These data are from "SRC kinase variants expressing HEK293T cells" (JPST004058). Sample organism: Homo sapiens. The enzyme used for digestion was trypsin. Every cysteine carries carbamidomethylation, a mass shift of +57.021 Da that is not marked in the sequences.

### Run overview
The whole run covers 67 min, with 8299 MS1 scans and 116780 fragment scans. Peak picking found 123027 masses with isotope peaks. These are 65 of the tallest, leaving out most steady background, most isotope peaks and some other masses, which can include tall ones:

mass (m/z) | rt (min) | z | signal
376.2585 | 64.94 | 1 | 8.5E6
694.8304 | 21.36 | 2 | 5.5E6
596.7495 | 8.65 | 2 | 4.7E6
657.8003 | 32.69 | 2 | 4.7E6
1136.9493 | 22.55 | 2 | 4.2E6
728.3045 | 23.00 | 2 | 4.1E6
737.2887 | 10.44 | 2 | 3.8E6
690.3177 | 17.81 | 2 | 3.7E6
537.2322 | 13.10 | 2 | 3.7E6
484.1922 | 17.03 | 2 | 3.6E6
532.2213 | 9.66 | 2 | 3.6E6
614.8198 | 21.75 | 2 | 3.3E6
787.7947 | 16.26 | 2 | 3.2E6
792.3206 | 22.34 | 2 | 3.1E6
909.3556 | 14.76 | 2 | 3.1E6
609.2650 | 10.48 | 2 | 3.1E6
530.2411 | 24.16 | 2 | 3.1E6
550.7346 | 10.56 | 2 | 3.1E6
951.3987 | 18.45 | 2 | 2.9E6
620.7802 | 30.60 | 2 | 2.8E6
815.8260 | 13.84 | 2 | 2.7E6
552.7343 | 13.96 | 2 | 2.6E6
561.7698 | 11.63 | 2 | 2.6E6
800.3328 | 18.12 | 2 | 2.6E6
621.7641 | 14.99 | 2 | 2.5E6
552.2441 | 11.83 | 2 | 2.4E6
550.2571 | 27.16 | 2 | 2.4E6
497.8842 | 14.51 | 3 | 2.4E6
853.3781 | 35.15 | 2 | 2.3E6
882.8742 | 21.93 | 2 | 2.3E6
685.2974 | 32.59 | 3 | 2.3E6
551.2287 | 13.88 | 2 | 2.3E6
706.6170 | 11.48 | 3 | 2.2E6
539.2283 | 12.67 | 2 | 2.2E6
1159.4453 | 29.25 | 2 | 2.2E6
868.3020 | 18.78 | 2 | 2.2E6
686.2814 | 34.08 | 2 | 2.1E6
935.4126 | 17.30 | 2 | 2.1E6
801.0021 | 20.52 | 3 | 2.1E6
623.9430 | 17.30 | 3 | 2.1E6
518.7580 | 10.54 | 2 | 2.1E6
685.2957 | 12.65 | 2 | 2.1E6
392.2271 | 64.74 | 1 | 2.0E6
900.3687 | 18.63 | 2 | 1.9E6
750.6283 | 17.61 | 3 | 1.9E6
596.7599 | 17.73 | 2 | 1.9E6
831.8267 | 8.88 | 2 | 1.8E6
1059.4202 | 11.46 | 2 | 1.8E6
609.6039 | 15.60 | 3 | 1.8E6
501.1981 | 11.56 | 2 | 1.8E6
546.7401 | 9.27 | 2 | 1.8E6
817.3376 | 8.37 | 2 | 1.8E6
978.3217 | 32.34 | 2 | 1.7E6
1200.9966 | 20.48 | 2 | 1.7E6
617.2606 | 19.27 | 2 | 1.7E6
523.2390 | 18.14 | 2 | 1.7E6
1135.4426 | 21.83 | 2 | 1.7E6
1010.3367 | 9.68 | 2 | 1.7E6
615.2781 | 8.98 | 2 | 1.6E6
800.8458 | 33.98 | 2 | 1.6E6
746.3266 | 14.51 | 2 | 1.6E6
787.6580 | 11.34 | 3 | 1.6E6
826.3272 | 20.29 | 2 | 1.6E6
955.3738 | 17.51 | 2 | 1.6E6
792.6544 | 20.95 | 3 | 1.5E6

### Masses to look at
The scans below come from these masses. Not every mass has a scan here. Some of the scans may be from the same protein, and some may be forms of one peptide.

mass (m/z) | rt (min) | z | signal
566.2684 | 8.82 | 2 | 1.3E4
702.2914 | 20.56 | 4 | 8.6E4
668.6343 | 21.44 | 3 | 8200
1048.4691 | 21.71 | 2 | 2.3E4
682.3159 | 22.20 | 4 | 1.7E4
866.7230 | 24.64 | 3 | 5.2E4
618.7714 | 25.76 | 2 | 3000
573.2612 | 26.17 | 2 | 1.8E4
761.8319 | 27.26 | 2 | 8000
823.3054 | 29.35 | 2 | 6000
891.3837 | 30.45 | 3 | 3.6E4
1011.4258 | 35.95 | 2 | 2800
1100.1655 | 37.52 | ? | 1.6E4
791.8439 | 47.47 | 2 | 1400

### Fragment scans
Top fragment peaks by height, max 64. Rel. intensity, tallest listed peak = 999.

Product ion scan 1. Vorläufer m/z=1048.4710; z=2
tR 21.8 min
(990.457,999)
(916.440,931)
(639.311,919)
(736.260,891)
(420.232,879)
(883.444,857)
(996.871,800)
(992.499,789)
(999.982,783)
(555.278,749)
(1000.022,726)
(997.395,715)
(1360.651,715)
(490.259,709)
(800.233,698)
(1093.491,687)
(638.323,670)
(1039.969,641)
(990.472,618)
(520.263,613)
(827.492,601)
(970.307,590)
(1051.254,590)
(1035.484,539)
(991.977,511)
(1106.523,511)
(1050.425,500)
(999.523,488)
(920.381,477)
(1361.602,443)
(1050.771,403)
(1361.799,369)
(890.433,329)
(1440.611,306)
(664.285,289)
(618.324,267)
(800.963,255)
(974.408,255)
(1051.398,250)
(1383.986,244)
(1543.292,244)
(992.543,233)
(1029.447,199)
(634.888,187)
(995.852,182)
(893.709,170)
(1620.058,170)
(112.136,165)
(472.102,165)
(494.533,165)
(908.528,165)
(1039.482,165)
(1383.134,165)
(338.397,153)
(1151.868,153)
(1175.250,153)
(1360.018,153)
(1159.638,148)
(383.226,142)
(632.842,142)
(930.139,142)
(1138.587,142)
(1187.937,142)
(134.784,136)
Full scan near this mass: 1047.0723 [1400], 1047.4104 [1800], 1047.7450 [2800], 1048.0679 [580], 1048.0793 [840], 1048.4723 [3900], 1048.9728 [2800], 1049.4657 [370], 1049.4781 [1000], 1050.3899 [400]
Call: S[Phospho]PGALETPSAAGSQGNTASQGK - weak or SPGALET[Phospho]PSAAGSQGNTASQGK - very weak
From: PALM2-AKAP2 fusion protein (PALM2AKAP2, Q9Y2D5), if the peptide is right
Labelled peaks for the leading candidate: 490.259: y5, 890.433: y9, 1360.651: y15, 916.440: y20++, 920.381: b9, 638.323: b7-H3PO4, 1039.482: precursor-H2O++, 1039.969: precursor-NH3++

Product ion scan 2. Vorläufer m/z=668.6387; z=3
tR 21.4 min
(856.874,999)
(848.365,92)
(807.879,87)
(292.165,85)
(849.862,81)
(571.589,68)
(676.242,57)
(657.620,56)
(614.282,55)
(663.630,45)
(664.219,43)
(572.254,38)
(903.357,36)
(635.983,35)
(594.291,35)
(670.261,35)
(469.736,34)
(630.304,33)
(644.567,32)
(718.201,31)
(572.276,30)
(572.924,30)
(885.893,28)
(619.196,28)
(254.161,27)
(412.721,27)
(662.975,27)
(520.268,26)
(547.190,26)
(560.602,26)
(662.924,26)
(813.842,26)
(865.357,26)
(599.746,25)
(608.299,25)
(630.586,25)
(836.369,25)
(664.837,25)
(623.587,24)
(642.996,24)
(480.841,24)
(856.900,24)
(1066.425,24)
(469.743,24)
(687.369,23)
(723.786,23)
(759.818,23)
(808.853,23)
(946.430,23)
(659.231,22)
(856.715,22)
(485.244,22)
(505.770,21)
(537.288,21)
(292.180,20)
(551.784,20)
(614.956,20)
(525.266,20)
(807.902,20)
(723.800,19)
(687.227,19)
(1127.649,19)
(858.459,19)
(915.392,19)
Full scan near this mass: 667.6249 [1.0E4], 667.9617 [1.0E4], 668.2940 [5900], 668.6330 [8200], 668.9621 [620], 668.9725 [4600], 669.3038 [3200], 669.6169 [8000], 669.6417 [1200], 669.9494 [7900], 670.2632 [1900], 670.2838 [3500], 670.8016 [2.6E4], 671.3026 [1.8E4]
Call: YKPVANHQYNIEY[Phospho]ER - very strong
From: General transcription factor IIF subunit 2 (GTF2F2, P13984)
Labelled peaks: 547.190: y3, 676.242: y4, 903.357: y6, 1066.425: y7, 856.874: y13++, 571.589: y13+++, 614.282: y14+++, 292.165: b2, 469.743: b8++, 608.299: b10++, 664.837: b11++, 915.392: b14++, 848.365: y13-NH3++, 635.983: precursor-H3PO4+++

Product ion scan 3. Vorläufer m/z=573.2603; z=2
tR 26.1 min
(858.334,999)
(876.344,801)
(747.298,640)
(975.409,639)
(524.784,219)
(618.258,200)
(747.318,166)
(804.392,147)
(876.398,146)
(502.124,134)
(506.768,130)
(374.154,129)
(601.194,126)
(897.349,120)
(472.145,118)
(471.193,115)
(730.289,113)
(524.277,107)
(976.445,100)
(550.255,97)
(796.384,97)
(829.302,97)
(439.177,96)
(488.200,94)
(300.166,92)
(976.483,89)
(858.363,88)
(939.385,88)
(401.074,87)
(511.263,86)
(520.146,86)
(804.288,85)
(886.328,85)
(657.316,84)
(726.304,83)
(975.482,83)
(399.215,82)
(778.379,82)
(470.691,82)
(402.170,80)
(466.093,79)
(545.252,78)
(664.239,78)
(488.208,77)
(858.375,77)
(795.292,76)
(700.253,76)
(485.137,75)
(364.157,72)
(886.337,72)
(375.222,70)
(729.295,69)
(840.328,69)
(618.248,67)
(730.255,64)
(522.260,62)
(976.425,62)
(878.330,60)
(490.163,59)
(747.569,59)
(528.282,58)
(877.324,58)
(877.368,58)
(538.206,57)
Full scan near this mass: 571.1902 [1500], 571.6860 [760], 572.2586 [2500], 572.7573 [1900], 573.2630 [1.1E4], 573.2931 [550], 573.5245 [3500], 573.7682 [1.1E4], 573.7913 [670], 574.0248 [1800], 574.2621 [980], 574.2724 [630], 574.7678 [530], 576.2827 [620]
Call: GLVEEY[Phospho]VEK - very strong
From: Mapk-regulated corepressor-interacting protein 1 (MCRIP1, C9JLW8)
Labelled peaks: 375.222: y3, 618.258: y4, 747.298: y5, 374.154: y5++, 876.344: y6, 975.409: y7, 488.208: y7++, 729.295: y5-H2O, 858.334: y6-H2O, 524.277: precursor-H3PO4++, 502.124: int EEY[Phospho], 601.194: int VEEY[Phospho]

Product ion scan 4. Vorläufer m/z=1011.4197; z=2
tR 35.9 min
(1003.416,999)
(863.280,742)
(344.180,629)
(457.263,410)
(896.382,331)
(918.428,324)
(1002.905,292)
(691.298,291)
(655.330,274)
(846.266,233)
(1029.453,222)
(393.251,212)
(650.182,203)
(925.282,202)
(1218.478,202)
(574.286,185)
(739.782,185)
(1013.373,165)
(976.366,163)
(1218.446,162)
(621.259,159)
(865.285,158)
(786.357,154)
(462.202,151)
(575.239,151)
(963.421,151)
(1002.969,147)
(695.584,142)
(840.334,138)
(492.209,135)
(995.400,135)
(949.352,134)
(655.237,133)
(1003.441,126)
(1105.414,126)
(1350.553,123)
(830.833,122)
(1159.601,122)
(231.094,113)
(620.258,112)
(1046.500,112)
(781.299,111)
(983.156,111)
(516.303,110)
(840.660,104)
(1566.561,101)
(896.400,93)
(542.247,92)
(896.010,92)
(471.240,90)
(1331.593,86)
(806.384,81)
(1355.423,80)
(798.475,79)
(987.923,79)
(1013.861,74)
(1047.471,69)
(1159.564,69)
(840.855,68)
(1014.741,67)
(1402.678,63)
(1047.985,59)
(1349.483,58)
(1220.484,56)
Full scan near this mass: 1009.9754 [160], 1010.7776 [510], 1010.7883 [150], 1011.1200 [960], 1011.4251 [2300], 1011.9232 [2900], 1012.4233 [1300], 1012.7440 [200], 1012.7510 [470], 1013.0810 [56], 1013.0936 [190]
Call: TEIISEMNQIY[Phospho]EDNDK - strong
From: Shugoshin 2 (SGO2, Q562F6)
Labelled peaks: 620.258: y5, 863.280: y6, 976.366: y7, 1218.478: y9, 1349.483: y10, 739.782: y11++, 896.382: y14++, 231.094: b2, 344.180: b3, 457.263: b4, 918.428: b8, 1046.500: b9, 1159.564: b10, 846.266: y6-NH3, 830.833: y13-H2O++, 655.330: b6-H2O, 786.357: b7-H2O, 1029.453: b9-NH3, 1002.905: precursor-NH3++

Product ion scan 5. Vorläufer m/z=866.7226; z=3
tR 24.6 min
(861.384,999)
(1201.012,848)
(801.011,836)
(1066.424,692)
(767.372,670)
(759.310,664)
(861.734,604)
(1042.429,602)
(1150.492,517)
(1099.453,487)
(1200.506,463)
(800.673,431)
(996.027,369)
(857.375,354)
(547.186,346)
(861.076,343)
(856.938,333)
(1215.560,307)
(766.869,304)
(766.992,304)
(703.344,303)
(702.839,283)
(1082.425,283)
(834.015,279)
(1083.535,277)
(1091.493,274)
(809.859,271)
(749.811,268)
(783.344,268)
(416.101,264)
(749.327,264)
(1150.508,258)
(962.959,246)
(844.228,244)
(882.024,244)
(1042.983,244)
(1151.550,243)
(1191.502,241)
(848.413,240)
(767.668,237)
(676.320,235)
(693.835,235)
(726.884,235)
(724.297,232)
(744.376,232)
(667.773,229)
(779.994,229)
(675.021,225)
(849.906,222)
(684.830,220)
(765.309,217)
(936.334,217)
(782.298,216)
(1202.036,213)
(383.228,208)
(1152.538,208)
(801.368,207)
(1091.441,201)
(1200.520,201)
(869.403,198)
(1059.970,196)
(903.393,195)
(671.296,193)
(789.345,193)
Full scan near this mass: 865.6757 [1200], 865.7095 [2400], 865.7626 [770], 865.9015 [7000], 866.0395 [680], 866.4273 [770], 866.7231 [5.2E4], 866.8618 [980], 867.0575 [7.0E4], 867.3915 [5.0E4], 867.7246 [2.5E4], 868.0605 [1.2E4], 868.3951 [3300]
Against scan 2, the neutral mass is about 594.25 Da heavier. Shared peaks include scan 2's y3 and y7. Moved by the same mass, divided by the ion's charge: scan 2's b8++ to 766.869 (b13++ here).
Call: VVTTNY[Phospho]KPVANHQYNIEY[Phospho]ER - weak or VVTTNY[Phospho]KPVANHQY[Phospho]NIEYER - very weak
From: General transcription factor IIF subunit 2 (GTF2F2, P13984)
Labelled peaks for the leading candidate: 547.186: y3, 1066.424: y7, 1042.429: y15++, 1099.453: y16++, 766.992: y17+++, 1200.506: y18++, 800.673: y18+++, 702.839: b12++, 766.869: b13++, 848.413: b14++, 749.811: y11-H2O++, 1191.502: y18-H2O++, 383.228: b4-H2O, 693.835: b12-H2O++, 703.344: b12++ iso1, 801.011: y18+++ iso1, 1201.012: y18++ iso1

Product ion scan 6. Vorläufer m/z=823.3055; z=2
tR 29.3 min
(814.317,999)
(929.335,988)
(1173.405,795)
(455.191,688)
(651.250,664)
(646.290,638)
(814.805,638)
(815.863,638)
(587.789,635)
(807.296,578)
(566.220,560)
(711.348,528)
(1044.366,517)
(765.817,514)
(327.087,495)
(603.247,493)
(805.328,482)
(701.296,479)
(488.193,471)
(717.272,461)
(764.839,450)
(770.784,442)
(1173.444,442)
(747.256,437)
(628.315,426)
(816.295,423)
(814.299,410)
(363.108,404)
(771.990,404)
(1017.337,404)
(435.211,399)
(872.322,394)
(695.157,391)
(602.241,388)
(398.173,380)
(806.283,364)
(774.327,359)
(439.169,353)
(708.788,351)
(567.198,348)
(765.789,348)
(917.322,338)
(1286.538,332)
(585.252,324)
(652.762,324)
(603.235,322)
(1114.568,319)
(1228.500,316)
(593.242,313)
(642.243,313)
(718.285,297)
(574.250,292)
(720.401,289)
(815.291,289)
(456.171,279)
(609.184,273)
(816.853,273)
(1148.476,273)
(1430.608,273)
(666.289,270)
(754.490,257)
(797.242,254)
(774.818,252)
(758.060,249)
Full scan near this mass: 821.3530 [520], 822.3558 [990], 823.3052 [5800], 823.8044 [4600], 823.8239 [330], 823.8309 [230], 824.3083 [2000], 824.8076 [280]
Call: DNDKEDGCFY[Phospho]FR - very strong
From: Structural maintenance of chromosomes flexible hinge domain-containing protein 1 (SMCHD1, A6NHR9)
Labelled peaks: 872.322: y5, 929.335: y6, 1044.366: y7, 1173.405: y8, 651.250: y9++, 765.789: y11++, 602.241: b5, 717.272: b6, 642.243: y9-H2O++, 455.191: b4-H2O, 456.171: b4-NH3, 574.250: a5, 814.299: precursor-H2O++, 814.805: precursor-H2O++ iso1

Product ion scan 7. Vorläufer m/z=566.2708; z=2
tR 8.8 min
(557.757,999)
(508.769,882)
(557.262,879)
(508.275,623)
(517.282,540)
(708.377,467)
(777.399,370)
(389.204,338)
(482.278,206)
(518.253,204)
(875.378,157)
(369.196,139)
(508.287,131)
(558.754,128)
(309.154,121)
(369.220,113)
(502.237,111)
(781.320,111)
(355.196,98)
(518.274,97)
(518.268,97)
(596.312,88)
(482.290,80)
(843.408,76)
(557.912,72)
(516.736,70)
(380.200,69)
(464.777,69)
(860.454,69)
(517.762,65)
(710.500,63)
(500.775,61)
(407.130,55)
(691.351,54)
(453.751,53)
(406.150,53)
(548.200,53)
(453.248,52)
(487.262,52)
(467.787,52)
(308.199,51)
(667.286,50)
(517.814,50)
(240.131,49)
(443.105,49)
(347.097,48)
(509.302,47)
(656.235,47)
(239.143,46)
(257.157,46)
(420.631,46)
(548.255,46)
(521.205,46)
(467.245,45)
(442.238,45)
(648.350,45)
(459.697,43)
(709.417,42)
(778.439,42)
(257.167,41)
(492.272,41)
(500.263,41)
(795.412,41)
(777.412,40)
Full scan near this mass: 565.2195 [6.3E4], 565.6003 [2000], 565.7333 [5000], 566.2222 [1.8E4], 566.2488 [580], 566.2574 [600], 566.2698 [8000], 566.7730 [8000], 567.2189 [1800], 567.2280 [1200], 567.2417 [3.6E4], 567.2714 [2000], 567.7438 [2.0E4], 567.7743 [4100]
Call: not identified

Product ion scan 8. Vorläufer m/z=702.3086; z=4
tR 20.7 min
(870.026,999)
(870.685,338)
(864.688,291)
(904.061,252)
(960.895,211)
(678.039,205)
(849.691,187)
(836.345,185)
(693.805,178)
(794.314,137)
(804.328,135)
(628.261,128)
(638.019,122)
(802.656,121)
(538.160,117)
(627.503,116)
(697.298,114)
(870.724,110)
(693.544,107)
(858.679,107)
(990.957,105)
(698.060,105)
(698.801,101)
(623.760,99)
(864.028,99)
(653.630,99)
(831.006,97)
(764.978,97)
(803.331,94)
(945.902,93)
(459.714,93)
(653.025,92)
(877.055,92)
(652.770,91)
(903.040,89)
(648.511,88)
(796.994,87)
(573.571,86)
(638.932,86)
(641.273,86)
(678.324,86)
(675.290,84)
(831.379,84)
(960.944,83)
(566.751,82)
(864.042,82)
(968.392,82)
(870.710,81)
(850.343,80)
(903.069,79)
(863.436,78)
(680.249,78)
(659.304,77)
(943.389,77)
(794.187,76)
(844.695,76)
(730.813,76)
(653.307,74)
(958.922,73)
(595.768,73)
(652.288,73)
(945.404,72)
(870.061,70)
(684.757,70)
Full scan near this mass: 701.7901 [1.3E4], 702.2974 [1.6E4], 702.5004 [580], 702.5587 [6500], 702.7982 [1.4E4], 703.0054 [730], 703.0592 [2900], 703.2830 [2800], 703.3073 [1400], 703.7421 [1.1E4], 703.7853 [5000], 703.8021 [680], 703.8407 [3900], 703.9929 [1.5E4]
Call: VVTTNY[Phospho]KPVANHQY[Phospho]NIEY[Phospho]ERK - very weak
From: General transcription factor IIF subunit 2 (GTF2F2, P13984), if the peptide is right
Labelled peaks: 675.290: y4, 804.328: y5, 960.895: y14++, 802.656: y17+++, 836.345: y18+++, 870.026: y19+++, 652.770: y19++++, 903.040: y20+++, 945.404: b15++, 698.060: precursor-NH3++++, 653.025: y19++++ iso1, 945.902: b15++ iso1

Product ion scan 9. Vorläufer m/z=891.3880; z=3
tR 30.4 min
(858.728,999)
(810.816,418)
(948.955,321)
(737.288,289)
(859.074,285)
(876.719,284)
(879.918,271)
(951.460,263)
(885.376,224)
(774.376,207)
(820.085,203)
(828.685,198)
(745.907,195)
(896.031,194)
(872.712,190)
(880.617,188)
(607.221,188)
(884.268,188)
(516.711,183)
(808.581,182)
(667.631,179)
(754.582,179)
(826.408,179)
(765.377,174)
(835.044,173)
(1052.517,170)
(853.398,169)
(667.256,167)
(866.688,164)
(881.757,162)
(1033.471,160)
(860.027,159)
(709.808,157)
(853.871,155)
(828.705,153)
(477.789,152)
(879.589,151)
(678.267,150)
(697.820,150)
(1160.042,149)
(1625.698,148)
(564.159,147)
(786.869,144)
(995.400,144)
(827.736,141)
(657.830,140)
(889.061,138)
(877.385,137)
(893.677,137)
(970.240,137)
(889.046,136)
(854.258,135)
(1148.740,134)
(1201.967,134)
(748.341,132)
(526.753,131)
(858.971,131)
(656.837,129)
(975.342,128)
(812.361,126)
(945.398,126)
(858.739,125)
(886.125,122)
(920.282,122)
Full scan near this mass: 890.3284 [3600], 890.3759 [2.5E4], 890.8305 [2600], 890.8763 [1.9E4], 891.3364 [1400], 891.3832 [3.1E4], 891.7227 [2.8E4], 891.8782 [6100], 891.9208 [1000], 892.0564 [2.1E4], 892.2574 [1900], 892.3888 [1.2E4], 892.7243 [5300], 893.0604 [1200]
Call: TSS[Phospho]PRS[Phospho]PPSSSEIFTPAHEENVR - weak or TS[Phospho]SPRS[Phospho]PPSSSEIFTPAHEENVR - very weak or T[Phospho]SSPRS[Phospho]PPSSSEIFTPAHEENVR - very weak or TS[Phospho]S[Phospho]PRSPPSSSEIFTPAHEENVR - very weak
From: Mapk-regulated corepressor-interacting protein 1 (MCRIP1, C9JLW8), if the peptide is right
Labelled peaks for the leading candidate: 951.460: y8, 1052.517: y9, 526.753: y9++, 656.837: y11++, 948.955: y17++, 828.685: y21+++, 737.288: b13++, 810.816: b14++, 945.398: b17++, 765.377: y6-H2O, 678.267: b6-H3PO4, 607.221: b11-H2O++, 812.361: b15-H3PO4++, 858.728: precursor-H3PO4+++, 885.376: precursor-H2O+++

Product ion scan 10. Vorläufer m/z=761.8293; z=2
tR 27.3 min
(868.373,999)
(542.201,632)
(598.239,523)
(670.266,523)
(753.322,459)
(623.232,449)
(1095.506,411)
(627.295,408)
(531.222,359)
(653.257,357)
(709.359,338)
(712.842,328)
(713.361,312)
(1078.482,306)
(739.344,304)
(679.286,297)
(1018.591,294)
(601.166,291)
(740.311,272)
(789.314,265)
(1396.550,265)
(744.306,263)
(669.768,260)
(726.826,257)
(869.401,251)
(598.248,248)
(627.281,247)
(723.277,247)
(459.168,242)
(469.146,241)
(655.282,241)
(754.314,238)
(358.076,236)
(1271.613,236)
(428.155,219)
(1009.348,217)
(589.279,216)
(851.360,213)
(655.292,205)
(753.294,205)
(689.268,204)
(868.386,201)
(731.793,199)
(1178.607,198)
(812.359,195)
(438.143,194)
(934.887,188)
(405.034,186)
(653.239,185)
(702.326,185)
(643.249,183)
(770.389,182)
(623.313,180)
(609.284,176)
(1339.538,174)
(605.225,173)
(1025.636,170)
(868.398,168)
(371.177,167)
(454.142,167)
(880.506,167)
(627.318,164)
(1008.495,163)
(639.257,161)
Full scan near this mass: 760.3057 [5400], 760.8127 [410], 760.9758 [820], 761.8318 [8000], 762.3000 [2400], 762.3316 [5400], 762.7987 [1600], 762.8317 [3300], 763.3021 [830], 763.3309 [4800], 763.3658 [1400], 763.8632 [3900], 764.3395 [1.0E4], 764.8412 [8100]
Call: ALY[Phospho]NIGNVY[Phospho]HAK - strong or ALY[Phospho]NLGNVY[Phospho]HAK - very weak
From: G-protein-signaling modulator 1 (GPSM1, Q86YR5) (or a close relative)
Labelled peaks for the leading candidate: 598.239: y4, 868.373: y7, 1095.506: y9, 669.768: y10++, 428.155: b3, 542.201: b4, 655.282: b5, 653.257: b10++, 1078.482: y9-NH3, 712.842: precursor-H3PO4++, 753.322: precursor-NH3++

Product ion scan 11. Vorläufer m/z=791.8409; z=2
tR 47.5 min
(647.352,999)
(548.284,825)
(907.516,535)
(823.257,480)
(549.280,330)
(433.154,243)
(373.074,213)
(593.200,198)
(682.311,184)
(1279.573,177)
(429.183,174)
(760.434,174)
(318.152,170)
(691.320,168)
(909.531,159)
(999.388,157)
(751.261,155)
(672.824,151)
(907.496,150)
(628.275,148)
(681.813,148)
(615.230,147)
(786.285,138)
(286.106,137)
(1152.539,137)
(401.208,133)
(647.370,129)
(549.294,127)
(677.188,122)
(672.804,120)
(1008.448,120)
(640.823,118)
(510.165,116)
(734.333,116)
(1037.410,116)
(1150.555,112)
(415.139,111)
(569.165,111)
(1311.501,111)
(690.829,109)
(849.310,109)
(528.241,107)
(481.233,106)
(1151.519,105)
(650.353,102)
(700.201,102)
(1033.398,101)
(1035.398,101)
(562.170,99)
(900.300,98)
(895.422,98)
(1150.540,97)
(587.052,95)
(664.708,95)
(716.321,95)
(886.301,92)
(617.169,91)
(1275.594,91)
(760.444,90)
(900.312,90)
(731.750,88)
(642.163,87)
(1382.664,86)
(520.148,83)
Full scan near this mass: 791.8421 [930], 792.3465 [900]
Call: DSTEY[Phospho]FIVFEPR - strong
From: Structural maintenance of chromosomes flexible hinge domain-containing protein 1 (SMCHD1, A6NHR9)
Labelled peaks: 401.208: y3, 548.284: y4, 647.352: y5, 760.434: y6, 907.496: y7, 1150.540: y8, 1279.573: y9, 734.333: y11++, 433.154: b4, 823.257: b6, 1035.398: b8, 1311.501: b10, 681.813: y10-H2O++, 682.311: y10-NH3++, 286.106: b3-H2O, 415.139: b4-H2O, 520.148: int EY[Phospho]F

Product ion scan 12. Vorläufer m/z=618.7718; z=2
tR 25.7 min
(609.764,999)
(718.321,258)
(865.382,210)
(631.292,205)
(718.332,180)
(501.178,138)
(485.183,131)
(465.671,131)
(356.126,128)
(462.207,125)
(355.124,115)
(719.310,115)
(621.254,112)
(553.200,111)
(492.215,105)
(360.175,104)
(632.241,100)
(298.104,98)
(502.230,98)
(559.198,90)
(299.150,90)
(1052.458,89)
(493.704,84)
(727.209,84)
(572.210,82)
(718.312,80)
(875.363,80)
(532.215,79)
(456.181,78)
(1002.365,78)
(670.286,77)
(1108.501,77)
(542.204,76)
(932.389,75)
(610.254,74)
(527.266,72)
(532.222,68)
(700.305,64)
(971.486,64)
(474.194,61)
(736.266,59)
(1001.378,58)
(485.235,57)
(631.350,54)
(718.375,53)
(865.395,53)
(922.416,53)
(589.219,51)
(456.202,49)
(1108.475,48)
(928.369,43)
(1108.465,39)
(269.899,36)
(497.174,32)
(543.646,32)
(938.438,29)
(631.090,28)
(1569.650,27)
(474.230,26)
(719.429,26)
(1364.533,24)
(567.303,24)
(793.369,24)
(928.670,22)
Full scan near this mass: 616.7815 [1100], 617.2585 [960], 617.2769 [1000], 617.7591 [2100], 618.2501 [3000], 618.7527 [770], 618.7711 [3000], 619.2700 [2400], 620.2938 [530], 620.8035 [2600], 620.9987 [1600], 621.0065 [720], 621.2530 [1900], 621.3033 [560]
Call: QGEGFSVY[Phospho]AAK - very strong
From: Dystrophia myotonica WD repeat-containing protein (DMWD, Q09019)
Labelled peaks: 532.215: y4, 631.292: y5, 718.321: y6, 865.382: y7, 922.416: y8, 1108.475: y10, 700.305: y6-H2O, 298.104: b3-NH3, 355.124: b4-NH3, 589.219: b6-NH3, 1001.378: b9-H2O, 1002.365: b9-NH3, 609.764: precursor-H2O++, 610.254: precursor-NH3++, 485.183: int VY[Phospho]AA, 501.178: int SVY[Phospho]A

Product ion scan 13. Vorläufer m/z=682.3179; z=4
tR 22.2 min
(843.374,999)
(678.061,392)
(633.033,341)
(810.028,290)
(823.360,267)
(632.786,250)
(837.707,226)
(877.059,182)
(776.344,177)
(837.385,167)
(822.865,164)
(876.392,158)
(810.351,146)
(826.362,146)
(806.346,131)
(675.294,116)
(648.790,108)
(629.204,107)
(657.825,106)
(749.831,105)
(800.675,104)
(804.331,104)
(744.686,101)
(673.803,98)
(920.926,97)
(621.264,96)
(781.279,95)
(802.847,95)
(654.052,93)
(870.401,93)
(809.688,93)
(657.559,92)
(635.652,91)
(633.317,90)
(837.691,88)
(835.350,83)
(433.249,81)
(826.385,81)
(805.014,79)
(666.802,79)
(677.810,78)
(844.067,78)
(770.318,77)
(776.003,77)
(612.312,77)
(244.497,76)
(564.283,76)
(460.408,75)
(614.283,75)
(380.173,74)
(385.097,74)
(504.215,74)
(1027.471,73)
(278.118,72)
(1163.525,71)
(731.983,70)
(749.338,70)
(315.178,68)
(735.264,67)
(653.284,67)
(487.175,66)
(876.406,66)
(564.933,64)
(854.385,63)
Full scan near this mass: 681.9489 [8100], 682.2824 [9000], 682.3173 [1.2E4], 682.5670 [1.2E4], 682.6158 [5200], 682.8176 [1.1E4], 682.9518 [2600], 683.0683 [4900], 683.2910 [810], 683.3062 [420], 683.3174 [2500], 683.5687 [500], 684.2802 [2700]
Call: VVTTNY[Phospho]KPVANHQYNIEY[Phospho]ERK - moderate
From: General transcription factor IIF subunit 2 (GTF2F2, P13984), if the peptide is right
Labelled peaks: 675.294: y4, 804.331: y5, 822.865: y12++, 920.926: y14++, 614.283: y14+++, 1163.525: y17++, 776.003: y17+++, 809.688: y18+++, 843.374: y19+++, 632.786: y19++++, 876.392: y20+++, 653.284: y9-NH3++, 657.825: precursor-H3PO4++++, 677.810: precursor-H2O++++, 678.061: precursor-NH3++++, 633.033: y19++++ iso1, 776.344: y17+++ iso1, 823.360: y12++ iso1

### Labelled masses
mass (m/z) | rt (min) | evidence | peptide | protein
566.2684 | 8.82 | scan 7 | unassigned | -
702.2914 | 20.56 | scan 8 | VVTTNY[Phospho]KPVANHQY[Phospho]NIEY[Phospho]ERK (only a guess) | GTF2F2, if the peptide is right
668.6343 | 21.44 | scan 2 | YKPVANHQYNIEY[Phospho]ER | GTF2F2
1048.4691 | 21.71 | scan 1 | S[Phospho]PGALETPSAAGSQGNTASQGK (only a guess) | PALM2AKAP2, if the peptide is right
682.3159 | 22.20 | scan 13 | VVTTNY[Phospho]KPVANHQYNIEY[Phospho]ERK (uncertain) | GTF2F2, if the peptide is right
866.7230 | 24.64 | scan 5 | VVTTNY[Phospho]KPVANHQYNIEY[Phospho]ER (site uncertain) | GTF2F2
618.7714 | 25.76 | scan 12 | QGEGFSVY[Phospho]AAK | DMWD
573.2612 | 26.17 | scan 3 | GLVEEY[Phospho]VEK | MCRIP1
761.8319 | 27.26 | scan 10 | ALY[Phospho]NIGNVY[Phospho]HAK | GPSM1 (or a close relative)
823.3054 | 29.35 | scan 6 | DNDKEDGCFY[Phospho]FR | SMCHD1
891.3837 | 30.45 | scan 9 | TSS[Phospho]PRS[Phospho]PPSSSEIFTPAHEENVR (only a guess) | MCRIP1, if the peptide is right
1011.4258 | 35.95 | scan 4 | TEIISEMNQIY[Phospho]EDNDK | SGO2
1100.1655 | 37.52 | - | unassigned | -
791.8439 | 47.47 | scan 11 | DSTEY[Phospho]FIVFEPR | SMCHD1

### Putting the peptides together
- Scans 2 and 5: 2 peptides of General transcription factor IIF subunit 2 (GTF2F2, P13984). These scans cover residues 148-167 of its 249 residues. Scans 8 and 13 may belong here too.
- Scans 6 and 11: 2 peptides of Structural maintenance of chromosomes flexible hinge domain-containing protein 1 (SMCHD1, A6NHR9). These scans cover residues 1438-1449 and 1585-1596 of its 2005 residues.